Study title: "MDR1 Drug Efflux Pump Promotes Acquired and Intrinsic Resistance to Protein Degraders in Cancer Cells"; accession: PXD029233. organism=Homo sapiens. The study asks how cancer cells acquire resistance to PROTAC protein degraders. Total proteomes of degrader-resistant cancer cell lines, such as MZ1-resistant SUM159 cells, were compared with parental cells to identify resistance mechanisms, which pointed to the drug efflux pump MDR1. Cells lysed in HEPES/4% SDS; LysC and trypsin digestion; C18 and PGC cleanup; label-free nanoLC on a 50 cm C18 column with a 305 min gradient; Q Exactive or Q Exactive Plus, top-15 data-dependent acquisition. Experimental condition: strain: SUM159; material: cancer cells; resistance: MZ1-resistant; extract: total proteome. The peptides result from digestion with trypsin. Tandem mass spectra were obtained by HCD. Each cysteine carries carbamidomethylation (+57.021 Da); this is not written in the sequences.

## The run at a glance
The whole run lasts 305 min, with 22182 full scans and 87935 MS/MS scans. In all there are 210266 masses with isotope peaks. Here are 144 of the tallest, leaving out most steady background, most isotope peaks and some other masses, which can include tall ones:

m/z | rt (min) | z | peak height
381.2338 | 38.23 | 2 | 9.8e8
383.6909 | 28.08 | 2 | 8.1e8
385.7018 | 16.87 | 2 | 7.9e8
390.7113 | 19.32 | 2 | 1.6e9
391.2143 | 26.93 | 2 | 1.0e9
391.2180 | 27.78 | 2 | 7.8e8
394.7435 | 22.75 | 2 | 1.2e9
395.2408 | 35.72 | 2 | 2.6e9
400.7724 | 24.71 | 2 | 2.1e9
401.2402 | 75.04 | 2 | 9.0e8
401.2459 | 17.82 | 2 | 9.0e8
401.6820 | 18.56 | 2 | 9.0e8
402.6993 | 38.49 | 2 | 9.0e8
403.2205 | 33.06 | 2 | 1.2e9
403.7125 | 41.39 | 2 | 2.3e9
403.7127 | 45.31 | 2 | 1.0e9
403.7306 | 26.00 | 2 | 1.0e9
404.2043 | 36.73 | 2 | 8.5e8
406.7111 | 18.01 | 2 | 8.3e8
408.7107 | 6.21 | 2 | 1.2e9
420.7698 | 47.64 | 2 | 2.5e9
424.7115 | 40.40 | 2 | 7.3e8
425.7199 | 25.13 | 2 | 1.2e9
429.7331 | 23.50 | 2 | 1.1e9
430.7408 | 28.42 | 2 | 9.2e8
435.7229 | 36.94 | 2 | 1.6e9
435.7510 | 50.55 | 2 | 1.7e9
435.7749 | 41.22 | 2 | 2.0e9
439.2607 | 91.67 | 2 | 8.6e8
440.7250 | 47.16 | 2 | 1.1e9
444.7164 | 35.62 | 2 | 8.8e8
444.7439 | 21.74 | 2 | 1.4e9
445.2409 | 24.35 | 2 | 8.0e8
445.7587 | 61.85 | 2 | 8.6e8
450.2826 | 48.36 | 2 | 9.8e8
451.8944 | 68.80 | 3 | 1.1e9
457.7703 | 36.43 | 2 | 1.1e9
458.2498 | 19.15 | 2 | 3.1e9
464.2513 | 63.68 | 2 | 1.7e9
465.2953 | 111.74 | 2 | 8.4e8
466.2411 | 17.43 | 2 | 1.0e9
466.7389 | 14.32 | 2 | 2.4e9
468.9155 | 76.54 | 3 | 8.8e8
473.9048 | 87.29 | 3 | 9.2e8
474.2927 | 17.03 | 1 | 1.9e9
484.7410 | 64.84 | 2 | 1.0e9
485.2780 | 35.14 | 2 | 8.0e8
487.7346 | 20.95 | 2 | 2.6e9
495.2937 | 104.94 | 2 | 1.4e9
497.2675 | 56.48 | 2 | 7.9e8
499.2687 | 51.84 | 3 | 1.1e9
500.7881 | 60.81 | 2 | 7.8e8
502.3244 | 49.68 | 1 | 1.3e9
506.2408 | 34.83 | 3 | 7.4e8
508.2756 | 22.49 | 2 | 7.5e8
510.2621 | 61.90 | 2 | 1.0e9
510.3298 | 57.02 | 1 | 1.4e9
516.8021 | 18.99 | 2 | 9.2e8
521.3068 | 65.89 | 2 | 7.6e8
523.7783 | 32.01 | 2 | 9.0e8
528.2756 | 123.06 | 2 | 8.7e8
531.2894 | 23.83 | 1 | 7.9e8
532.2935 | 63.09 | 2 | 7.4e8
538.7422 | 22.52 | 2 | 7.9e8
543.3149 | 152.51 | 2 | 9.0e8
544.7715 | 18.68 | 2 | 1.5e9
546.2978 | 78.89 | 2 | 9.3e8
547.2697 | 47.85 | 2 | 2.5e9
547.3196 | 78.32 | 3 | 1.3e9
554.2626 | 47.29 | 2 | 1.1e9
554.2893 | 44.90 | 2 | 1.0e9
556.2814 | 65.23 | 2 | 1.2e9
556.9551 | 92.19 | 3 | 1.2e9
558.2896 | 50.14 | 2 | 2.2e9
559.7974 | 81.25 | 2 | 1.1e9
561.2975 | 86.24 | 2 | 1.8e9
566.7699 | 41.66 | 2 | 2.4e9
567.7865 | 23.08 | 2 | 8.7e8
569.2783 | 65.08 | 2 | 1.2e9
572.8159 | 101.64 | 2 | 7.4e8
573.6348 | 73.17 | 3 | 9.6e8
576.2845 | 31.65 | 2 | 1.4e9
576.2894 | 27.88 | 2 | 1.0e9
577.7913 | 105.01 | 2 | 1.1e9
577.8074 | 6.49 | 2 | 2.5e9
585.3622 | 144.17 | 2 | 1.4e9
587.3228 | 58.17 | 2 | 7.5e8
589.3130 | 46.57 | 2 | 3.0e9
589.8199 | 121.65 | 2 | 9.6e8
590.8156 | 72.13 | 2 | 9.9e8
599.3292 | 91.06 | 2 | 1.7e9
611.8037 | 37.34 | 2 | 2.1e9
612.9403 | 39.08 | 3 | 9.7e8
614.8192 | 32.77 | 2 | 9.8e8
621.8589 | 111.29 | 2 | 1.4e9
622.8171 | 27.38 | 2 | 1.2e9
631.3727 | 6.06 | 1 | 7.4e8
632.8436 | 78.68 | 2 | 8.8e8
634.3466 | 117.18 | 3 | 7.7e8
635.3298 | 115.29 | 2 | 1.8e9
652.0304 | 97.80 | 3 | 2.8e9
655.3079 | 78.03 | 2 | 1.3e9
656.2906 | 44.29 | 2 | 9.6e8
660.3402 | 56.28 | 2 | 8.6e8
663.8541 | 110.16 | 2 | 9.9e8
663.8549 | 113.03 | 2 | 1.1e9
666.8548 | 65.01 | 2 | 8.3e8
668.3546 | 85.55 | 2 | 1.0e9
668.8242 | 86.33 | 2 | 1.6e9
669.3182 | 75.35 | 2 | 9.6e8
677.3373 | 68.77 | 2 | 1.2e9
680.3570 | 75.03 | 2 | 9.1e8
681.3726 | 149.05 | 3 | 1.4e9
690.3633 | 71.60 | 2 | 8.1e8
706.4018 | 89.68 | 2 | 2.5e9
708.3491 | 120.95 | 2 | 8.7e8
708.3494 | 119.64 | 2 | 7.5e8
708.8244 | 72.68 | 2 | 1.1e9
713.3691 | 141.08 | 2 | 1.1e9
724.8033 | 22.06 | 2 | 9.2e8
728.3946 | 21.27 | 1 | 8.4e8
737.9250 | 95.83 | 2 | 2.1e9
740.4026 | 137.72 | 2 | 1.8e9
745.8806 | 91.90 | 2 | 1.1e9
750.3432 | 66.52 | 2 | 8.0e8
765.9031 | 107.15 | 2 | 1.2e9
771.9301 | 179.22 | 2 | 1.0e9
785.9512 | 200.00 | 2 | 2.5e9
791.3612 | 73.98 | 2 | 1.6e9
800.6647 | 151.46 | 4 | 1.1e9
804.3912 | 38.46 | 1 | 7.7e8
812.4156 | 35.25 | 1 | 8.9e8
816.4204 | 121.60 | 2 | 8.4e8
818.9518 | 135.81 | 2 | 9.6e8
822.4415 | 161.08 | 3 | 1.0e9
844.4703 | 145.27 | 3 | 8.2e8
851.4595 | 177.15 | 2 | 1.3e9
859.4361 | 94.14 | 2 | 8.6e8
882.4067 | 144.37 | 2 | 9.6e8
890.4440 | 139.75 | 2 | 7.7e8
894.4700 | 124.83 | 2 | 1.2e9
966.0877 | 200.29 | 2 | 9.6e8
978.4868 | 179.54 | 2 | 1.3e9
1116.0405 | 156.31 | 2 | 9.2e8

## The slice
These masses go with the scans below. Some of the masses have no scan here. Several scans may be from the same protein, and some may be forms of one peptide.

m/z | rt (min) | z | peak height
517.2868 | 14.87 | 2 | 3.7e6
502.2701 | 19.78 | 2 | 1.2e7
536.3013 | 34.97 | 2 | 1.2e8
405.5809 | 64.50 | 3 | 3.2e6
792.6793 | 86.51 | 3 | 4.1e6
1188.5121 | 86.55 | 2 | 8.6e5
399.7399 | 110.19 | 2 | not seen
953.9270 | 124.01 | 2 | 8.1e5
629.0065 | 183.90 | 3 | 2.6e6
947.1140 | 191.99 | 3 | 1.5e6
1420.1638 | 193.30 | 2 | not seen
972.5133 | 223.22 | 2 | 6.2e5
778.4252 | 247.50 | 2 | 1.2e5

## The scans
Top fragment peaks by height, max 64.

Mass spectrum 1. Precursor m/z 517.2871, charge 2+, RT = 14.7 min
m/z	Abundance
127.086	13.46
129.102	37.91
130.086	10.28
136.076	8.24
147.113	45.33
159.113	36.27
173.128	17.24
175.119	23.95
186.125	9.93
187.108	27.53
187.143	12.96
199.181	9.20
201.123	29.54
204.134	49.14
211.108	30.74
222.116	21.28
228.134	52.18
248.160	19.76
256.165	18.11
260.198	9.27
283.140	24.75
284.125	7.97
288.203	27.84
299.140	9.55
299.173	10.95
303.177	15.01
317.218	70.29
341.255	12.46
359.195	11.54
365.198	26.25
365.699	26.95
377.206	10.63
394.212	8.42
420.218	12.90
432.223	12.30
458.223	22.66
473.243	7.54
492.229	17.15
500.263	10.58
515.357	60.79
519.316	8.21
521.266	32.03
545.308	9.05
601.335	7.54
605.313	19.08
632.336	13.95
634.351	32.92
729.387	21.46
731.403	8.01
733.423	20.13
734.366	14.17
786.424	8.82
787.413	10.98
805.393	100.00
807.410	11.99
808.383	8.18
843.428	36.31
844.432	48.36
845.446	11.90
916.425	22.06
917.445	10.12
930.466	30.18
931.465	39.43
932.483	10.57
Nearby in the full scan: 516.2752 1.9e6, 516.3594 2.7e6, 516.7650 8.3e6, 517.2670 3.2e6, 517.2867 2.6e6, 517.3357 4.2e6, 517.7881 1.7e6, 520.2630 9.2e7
Fragment assignments: 147.113 y1, 204.134 y2, 186.125 b2, 632.336 b6, 729.387 b7, 365.198 b7++, 129.102 y1-H2O, 130.086 y1-NH3, 187.108 y2-NH3
Peptide: KGFADIPTGK
Confidence in the match: probable
Competing matches: -
Source protein: Centromere protein F (CENPF, P49454)
Likely co-fragmented peptide: VQAELDETK (2+), giving 228.134 b2, 248.160 y2, 299.173 b3, 492.229 y4, 605.313 y5, 805.393 y7

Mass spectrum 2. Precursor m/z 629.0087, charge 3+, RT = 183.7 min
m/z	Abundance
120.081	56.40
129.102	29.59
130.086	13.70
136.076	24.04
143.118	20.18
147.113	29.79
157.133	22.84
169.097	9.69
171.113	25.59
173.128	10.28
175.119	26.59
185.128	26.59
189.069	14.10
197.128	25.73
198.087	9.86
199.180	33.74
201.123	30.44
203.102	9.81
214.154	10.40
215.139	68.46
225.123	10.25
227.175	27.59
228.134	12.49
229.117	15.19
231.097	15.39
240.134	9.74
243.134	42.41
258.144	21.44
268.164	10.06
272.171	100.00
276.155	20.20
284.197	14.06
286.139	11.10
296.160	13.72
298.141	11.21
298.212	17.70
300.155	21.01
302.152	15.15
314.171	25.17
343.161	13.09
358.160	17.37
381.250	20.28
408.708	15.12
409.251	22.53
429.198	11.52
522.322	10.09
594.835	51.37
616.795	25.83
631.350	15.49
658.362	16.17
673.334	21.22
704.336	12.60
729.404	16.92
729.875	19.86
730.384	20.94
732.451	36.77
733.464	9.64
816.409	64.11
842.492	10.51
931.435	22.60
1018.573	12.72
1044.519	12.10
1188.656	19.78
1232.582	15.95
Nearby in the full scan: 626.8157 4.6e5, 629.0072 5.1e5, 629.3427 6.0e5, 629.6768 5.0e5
Fragment assignments: 147.113 y1, 276.155 y2, 816.409 y7, 408.708 y7++, 931.435 y8, 1044.519 y9, 1232.582 y11, 616.795 y11++, 673.334 y12++, 729.875 y13++, 243.134 b2, 314.171 b3, 129.102 y1-H2O, 130.086 y1-NH3, 258.144 y2-H2O, 225.123 b2-H2O, 296.160 b3-H2O, 215.139 a2, 284.197 LLG internal, 298.141 PAE internal, 298.212 LAI internal, 302.152 LGM internal, 730.384 y13++ isotope
Peptide: ELAILLGMLDPAEKDEK
Confidence in the match: secure
Competing matches: -
Source protein: Peroxiredoxin-6 (PRDX6, P30041)

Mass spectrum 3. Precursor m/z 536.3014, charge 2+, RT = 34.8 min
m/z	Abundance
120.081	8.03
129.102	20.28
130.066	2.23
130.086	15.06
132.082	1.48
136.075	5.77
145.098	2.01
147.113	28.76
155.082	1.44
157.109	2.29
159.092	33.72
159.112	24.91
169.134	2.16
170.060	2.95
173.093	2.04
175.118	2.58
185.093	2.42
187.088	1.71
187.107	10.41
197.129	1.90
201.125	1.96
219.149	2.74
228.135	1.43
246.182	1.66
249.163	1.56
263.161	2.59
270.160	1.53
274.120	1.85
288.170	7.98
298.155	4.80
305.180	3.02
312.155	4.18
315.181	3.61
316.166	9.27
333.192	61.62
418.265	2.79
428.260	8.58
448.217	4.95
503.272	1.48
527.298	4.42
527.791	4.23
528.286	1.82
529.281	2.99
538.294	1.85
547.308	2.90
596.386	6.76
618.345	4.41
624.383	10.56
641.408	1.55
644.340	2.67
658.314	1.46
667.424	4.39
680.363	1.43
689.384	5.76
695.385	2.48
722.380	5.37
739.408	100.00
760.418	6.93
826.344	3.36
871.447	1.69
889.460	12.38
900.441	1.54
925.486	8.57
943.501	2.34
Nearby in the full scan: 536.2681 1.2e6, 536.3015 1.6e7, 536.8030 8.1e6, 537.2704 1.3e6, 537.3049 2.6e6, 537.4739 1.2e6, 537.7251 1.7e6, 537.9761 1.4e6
Fragment assignments: 147.113 y1, 333.192 y2, 448.217 y3, 644.340 y5, 428.260 b4, 263.161 b5++, 624.383 b6, 739.408 b7, 925.486 b8, 129.102 y1-H2O, 130.086 y1-NH3, 315.181 y2-H2O, 316.166 y2-NH3, 529.281 y4-H2O, 722.380 b7-NH3, 596.386 a6, 527.298 prec-H2O++, 527.791 prec-NH3++, 145.098 AT-CO internal, 155.082 AT-H2O internal, 169.134 PV-CO internal, 173.093 AT internal, 197.129 PV internal, 312.155 PVD internal, 159.092 immonium W
Peptide: RVATPVDWK
Confidence in the match: secure
Competing matches: -
Source protein: Peroxiredoxin-6 (PRDX6, P30041)

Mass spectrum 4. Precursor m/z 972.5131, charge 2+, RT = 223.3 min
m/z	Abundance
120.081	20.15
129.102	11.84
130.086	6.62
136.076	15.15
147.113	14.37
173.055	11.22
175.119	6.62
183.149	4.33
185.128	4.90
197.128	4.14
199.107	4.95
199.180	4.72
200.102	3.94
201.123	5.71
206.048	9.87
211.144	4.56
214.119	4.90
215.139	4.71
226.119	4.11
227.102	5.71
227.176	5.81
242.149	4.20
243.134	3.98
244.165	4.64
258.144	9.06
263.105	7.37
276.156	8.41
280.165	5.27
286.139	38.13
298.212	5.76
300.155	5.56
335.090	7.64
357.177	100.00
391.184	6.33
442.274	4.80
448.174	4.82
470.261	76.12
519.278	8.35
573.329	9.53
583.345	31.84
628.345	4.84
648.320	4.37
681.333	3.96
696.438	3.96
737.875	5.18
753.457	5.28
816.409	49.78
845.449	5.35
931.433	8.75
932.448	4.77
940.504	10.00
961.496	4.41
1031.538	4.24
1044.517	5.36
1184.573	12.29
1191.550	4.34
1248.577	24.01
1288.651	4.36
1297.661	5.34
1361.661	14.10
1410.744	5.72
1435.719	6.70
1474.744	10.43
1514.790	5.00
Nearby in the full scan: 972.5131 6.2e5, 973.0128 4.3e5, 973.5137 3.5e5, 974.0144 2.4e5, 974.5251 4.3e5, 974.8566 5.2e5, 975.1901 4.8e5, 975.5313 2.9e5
Relative to scan 2, the neutral mass is about 59.01 Da heavier. Recurring here: scan 2's y1, y2, y7, y8 and y9.
Fragment assignments: 147.113 y1, 276.156 y2, 391.184 y3, 519.278 y4, 648.320 y5, 816.409 y7, 931.433 y8, 1044.517 y9, 1191.550 y10, 1248.577 y11, 1361.661 y12, 681.333 y12++, 1474.744 y13, 737.875 y13++, 173.055 b1, 286.139 b2, 357.177 b3, 470.261 b4, 583.345 b5, 753.457 b7, 129.102 y1-H2O, 130.086 y1-NH3, 1184.573 y11-CH4SO, 1297.661 y12-CH4SO, 1410.744 y13-CH4SO, 258.144 a2, 940.504 prec-CH4SO++, 185.128 LA internal, 199.180 IL-CO internal, 227.176 IL internal, 298.212 LAI internal
Peptide: [+43.0058]-ELAILLGM[+15.9949]LDPAEKDEK
Confidence in the match: probable
Competing matches: -
Source protein: Peroxiredoxin-6 (PRDX6, P30041)

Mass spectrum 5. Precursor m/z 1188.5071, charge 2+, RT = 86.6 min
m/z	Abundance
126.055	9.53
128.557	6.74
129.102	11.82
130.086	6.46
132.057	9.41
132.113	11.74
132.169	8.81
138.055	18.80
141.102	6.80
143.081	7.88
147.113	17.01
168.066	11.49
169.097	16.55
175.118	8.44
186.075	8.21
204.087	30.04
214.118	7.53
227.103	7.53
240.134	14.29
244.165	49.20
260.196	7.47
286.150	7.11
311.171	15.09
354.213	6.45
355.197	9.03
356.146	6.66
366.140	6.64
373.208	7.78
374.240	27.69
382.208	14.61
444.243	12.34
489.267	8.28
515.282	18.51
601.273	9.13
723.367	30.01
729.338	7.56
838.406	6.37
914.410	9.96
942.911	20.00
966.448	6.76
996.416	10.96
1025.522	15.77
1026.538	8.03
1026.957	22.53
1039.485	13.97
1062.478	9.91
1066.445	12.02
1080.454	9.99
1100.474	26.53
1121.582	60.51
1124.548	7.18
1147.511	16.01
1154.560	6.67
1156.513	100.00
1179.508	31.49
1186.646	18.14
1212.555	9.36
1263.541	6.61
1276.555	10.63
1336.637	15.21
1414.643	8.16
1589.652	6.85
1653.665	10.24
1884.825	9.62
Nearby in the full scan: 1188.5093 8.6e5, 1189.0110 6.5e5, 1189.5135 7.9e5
Fragment assignments: 147.113 y1, 260.196 y2, 374.240 y3, 489.267 y4, 723.367 y6, 966.448 y9, 1276.555 y11, 286.150 b2, 601.273 b4, 729.338 b5, 914.410 b7, 1100.474 b9, 1263.541 b10, 1653.665 b14, 129.102 y1-H2O, 130.086 y1-NH3, 1212.555 y11-CH4SO, 1589.652 b14-CH4SO, 1156.513 prec-CH4SO++, 1179.508 prec-H2O++
Peptide: ERWEQGQADYM[+15.9949]GADSFDNIK
Confidence in the match: probable
Competing matches: -
Source protein: Glycogenin-1 (GYG1, P46976)

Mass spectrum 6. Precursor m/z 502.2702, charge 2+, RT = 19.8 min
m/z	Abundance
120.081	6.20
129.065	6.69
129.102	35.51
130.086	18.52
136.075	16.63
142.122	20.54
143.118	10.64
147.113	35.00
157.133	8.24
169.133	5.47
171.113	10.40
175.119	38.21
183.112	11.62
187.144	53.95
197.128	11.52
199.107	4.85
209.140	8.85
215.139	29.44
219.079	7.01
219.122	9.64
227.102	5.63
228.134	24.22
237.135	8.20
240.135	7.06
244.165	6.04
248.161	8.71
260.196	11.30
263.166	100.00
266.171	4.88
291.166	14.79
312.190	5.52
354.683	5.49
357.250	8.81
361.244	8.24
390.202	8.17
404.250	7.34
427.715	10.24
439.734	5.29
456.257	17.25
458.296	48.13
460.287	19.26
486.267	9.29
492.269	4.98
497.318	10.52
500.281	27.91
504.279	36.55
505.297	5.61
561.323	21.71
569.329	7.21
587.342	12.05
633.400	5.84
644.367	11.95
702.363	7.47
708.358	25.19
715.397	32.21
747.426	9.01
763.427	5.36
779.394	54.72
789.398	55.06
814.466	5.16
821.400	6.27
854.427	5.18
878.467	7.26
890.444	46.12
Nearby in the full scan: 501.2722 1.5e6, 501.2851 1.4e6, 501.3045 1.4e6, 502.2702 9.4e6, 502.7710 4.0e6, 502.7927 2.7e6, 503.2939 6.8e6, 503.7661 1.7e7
Fragment assignments: 147.113 y1, 248.161 y2, 361.244 y3, 458.296 y4, 587.342 y5, 702.363 y6, 789.398 y7, 890.444 y8, 215.139 b2, 129.102 y1-H2O, 130.086 y1-NH3, 569.329 y5-H2O, 197.128 b2-H2O, 187.144 a2, 312.190 PLT internal
Peptide: ITSDEPLTK
Confidence in the match: secure
Competing matches: -
Source protein: Ataxin-10 (ATXN10, Q9UBB4)

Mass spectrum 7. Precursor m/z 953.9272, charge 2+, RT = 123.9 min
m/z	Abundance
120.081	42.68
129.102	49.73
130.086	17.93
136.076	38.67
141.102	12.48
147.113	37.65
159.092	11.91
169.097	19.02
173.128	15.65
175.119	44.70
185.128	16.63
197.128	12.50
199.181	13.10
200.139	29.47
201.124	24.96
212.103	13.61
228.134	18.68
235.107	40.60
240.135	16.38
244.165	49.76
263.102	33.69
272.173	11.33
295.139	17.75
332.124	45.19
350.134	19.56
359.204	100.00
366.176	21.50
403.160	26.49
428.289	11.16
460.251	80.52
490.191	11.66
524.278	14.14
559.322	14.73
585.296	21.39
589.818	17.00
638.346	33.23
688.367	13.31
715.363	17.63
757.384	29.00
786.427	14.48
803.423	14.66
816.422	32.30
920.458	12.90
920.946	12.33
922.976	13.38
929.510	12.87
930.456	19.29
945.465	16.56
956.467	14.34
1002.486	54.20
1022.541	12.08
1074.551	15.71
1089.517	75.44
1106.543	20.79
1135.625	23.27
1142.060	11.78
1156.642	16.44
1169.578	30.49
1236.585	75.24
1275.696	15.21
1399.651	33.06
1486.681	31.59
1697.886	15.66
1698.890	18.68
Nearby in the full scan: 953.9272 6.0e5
Fragment assignments: 175.119 y1, 359.204 y3, 460.251 y4, 559.322 y5, 688.367 y6, 816.422 y7, 945.465 y8, 1002.486 y9, 1089.517 y10, 1236.585 y11, 1399.651 y12, 1486.681 y13, 263.102 b2, 350.134 b3, 332.124 b3-H2O, 403.160 b4-H2O, 490.191 b5-H2O, 235.107 a2, 173.128 VT-CO internal, 201.124 VT internal, 120.081 immonium F, 136.076 immonium Y
Peptide: DFSASYFSGEQEVTPSR
Confidence in the match: secure
Competing matches: -
Source protein: Centromere protein F (CENPF, P49454)

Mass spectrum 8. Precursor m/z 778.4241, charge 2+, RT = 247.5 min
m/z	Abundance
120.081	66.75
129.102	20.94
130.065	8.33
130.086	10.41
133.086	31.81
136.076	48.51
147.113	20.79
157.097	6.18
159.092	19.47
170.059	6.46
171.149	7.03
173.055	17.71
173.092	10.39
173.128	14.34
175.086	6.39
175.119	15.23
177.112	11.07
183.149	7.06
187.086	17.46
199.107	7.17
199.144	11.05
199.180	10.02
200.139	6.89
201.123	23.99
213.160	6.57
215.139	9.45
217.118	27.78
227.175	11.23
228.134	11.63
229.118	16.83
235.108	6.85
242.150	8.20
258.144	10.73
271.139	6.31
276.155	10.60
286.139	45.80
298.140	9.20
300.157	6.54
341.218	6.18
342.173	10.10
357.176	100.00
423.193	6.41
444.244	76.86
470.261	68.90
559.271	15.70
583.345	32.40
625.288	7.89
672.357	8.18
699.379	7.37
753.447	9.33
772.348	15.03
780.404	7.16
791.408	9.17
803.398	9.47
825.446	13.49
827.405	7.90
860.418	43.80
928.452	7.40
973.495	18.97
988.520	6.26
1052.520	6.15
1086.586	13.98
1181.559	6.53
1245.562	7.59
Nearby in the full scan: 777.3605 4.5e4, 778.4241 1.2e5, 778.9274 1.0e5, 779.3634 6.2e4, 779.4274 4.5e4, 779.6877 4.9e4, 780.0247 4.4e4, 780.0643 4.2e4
Against scan 4, the neutral mass is about 388.18 Da lighter. The peaks in common include scan 4's b1, b2, b3, b4, b5, b7, y1 and y2. Shifted by that mass: scan 4's y11 to 860.418 (y8 here), y12 to 973.495 (y9 here), y13 to 1086.586 (y10 here).
Fragment assignments: 147.113 y1, 276.155 y2, 444.244 y4, 559.271 y5, 672.357 y6, 803.398 y7, 860.418 y8, 973.495 y9, 1086.586 y10, 173.055 b1, 286.139 b2, 357.176 b3, 470.261 b4, 583.345 b5, 753.447 b7, 129.102 y1-H2O, 130.086 y1-NH3, 258.144 a2, 199.180 IL-CO internal, 201.123 LD-CO internal, 227.175 IL internal, 229.118 LD internal, 298.140 PAE internal
Peptide: [+43.0058]-ELAILLGMLDPAEK
Confidence in the match: probable
Competing matches: -
Source protein: Peroxiredoxin-6 (PRDX6, P30041)

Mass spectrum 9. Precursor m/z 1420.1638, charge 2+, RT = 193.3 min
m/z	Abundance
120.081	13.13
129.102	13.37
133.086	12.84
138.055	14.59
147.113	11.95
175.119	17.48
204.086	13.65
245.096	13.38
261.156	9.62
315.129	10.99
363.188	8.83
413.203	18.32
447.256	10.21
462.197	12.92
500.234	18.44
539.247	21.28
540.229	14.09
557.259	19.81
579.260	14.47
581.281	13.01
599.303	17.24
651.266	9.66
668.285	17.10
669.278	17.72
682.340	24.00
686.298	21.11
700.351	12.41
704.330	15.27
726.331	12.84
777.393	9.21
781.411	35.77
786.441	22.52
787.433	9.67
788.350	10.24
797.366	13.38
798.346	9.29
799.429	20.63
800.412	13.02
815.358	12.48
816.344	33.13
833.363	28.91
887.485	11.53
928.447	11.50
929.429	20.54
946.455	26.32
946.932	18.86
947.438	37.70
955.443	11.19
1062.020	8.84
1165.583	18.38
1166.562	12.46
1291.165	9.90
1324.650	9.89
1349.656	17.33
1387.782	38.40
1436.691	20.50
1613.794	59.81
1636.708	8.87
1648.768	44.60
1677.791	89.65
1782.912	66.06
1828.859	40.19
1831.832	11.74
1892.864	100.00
Fragment assignments: 147.113 y1, 363.188 y3, 579.260 y5, 726.331 y6, 797.366 y7, 955.443 y9, 1165.583 y11, 1349.656 y13, 1436.691 y14, 1648.768 y16, 1892.864 y18, 946.932 y18++, 557.259 b5, 686.298 b6, 833.363 b7, 946.455 b8, 129.102 y1-H2O, 1828.859 y18-CH4SO, 539.247 b5-H2O, 540.229 b5-NH3, 668.285 b6-H2O, 669.278 b6-NH3, 815.358 b7-H2O, 816.344 b7-NH3, 928.447 b8-H2O, 929.429 b8-NH3, 245.096 PM[+15.9949] internal, 315.129 ENA internal, 462.197 NAEF internal, 120.081 immonium F, 947.438 y18++ isotope
Peptide: ELENAEFIPM[+15.9949]PDSPSPLSAAFSESEK picked at isotope +1
Confidence in the match: secure
Competing matches: -
Source protein: Serine/threonine-protein kinase Nek9 (NEK9, Q8TD19)

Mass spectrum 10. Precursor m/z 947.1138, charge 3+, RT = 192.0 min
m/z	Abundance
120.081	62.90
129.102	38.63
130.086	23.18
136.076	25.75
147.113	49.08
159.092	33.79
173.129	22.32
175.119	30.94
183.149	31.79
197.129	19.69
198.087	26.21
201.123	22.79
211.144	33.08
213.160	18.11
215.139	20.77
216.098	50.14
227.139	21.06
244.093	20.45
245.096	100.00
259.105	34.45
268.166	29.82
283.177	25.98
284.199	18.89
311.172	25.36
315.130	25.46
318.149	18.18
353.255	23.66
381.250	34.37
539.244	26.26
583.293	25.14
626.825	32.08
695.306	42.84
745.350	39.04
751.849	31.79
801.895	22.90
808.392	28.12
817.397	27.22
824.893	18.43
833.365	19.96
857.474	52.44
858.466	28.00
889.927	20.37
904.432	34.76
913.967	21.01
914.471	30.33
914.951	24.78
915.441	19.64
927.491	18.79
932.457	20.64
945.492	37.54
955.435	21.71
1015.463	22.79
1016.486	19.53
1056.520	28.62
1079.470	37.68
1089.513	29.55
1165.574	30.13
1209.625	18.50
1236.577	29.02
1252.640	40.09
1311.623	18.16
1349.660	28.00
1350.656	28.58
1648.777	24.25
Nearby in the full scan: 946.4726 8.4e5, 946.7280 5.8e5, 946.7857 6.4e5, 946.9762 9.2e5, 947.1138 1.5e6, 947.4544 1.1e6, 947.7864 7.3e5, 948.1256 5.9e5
Fragment assignments: 147.113 y1, 955.435 y9, 1165.574 y11, 583.293 y11++, 1349.660 y13, 1648.777 y16, 824.893 y16++, 833.365 b7, 129.102 y1-H2O, 130.086 y1-NH3, 539.244 b5-H2O, 215.139 a2, 120.081 immonium F, 1350.656 y13 isotope
Peptide: ELENAEFIPM[+15.9949]PDSPSPLSAAFSESEK picked at isotope +1
Confidence in the match: uncertain
Competing matches: -
Source protein: Serine/threonine-protein kinase Nek9 (NEK9, Q8TD19), if the peptide is right

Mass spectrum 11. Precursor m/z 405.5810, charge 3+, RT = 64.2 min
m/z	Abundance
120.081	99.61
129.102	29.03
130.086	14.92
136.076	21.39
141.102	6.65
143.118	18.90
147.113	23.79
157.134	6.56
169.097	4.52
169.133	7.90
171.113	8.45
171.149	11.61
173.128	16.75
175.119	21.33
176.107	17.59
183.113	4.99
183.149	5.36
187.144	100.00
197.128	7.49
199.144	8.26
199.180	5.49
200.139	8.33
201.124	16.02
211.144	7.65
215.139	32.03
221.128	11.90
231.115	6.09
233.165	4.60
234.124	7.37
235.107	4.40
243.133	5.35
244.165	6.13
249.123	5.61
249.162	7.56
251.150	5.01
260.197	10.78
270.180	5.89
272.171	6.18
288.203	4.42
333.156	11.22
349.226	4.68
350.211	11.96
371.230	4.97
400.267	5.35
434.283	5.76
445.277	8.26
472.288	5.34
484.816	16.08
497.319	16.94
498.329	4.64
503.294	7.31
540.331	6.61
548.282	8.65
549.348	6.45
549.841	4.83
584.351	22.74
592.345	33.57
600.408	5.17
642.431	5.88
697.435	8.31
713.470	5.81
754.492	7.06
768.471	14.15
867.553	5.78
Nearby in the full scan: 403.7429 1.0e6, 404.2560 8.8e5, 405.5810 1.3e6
Fragment assignments: 147.113 y1, 400.267 y3, 497.319 y4, 249.162 y4++, 584.351 y5, 697.435 y6, 768.471 y7, 249.123 b2, 129.102 y1-H2O, 130.086 y1-NH3, 231.115 b2-H2O, 221.128 a2, 270.180 VVA internal, 371.230 TVVA internal, 120.081 immonium F
Peptide: FTVVAISPPRK
Confidence in the match: secure
Competing matches: -
Source protein: Alpha-1,6-mannosyl-glycoprotein 2-beta-N-acetylglucosaminyltransferase (MGAT2, Q10469)

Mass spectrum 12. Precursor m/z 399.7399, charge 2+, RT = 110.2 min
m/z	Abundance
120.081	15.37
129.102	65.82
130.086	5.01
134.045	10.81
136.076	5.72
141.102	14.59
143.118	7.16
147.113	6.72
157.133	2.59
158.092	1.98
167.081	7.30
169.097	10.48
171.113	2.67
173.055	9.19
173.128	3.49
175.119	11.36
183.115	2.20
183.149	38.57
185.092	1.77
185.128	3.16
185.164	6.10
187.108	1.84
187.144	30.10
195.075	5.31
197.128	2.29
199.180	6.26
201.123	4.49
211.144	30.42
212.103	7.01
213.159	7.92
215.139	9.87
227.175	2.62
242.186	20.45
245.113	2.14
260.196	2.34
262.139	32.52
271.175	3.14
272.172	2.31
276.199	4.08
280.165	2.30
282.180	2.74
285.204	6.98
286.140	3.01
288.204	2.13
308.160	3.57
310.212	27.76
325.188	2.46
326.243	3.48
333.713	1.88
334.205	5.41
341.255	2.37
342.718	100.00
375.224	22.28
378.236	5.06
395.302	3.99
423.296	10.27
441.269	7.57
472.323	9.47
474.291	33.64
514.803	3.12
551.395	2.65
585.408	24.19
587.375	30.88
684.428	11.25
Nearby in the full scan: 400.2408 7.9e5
Fragment assignments: 134.045 y1, 262.139 y2, 375.224 y3, 474.291 y4, 587.375 y5, 684.428 y6, 342.718 y6++, 212.103 b2, 325.188 b3, 245.113 y2-NH3, 333.713 y6-H2O++, 334.205 y6-NH3++, 310.212 PLV internal, 326.243 LVL internal, 341.255 VLK internal, 423.296 PLVL internal, 551.395 PLVLK internal
Peptide: [+43.0058]-APLVLKD
Confidence in the match: favoured
Competing matches: -
Source protein: Parkinson disease protein 7 (PARK7, Q99497), if the peptide is right

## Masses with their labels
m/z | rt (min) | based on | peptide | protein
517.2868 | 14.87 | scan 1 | KGFADIPTGK | CENPF
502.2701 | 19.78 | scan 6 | ITSDEPLTK | ATXN10
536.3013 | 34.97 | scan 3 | RVATPVDWK | PRDX6
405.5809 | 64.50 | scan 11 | FTVVAISPPRK | MGAT2
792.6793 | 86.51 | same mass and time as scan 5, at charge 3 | ERWEQGQADYM[+15.9949]GADSFDNIK | GYG1
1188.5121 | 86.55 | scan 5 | ERWEQGQADYM[+15.9949]GADSFDNIK | GYG1
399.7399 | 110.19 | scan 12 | [+43.0058]-APLVLKD (uncertain) | PARK7, if the peptide is right
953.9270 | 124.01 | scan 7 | DFSASYFSGEQEVTPSR | CENPF
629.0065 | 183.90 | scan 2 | ELAILLGMLDPAEKDEK | PRDX6
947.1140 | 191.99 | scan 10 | ELENAEFIPM[+15.9949]PDSPSPLSAAFSESEK picked at isotope +1 (uncertain) | NEK9, if the peptide is right
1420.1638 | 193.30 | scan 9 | ELENAEFIPM[+15.9949]PDSPSPLSAAFSESEK picked at isotope +1 | NEK9
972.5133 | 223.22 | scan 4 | [+43.0058]-ELAILLGM[+15.9949]LDPAEKDEK | PRDX6
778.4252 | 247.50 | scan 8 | [+43.0058]-ELAILLGMLDPAEK | PRDX6

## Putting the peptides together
- Scans 1 and 7: 2 peptides of Centromere protein F (CENPF, P49454). These scans cover residues 240-256 and 2987-2996 of its 3114 residues.
- Scans 2, 3, 4 and 8: 3 peptides of Peroxiredoxin-6 (PRDX6, P30041). These scans cover residues 109-125 and 174-182 of its 224 residues.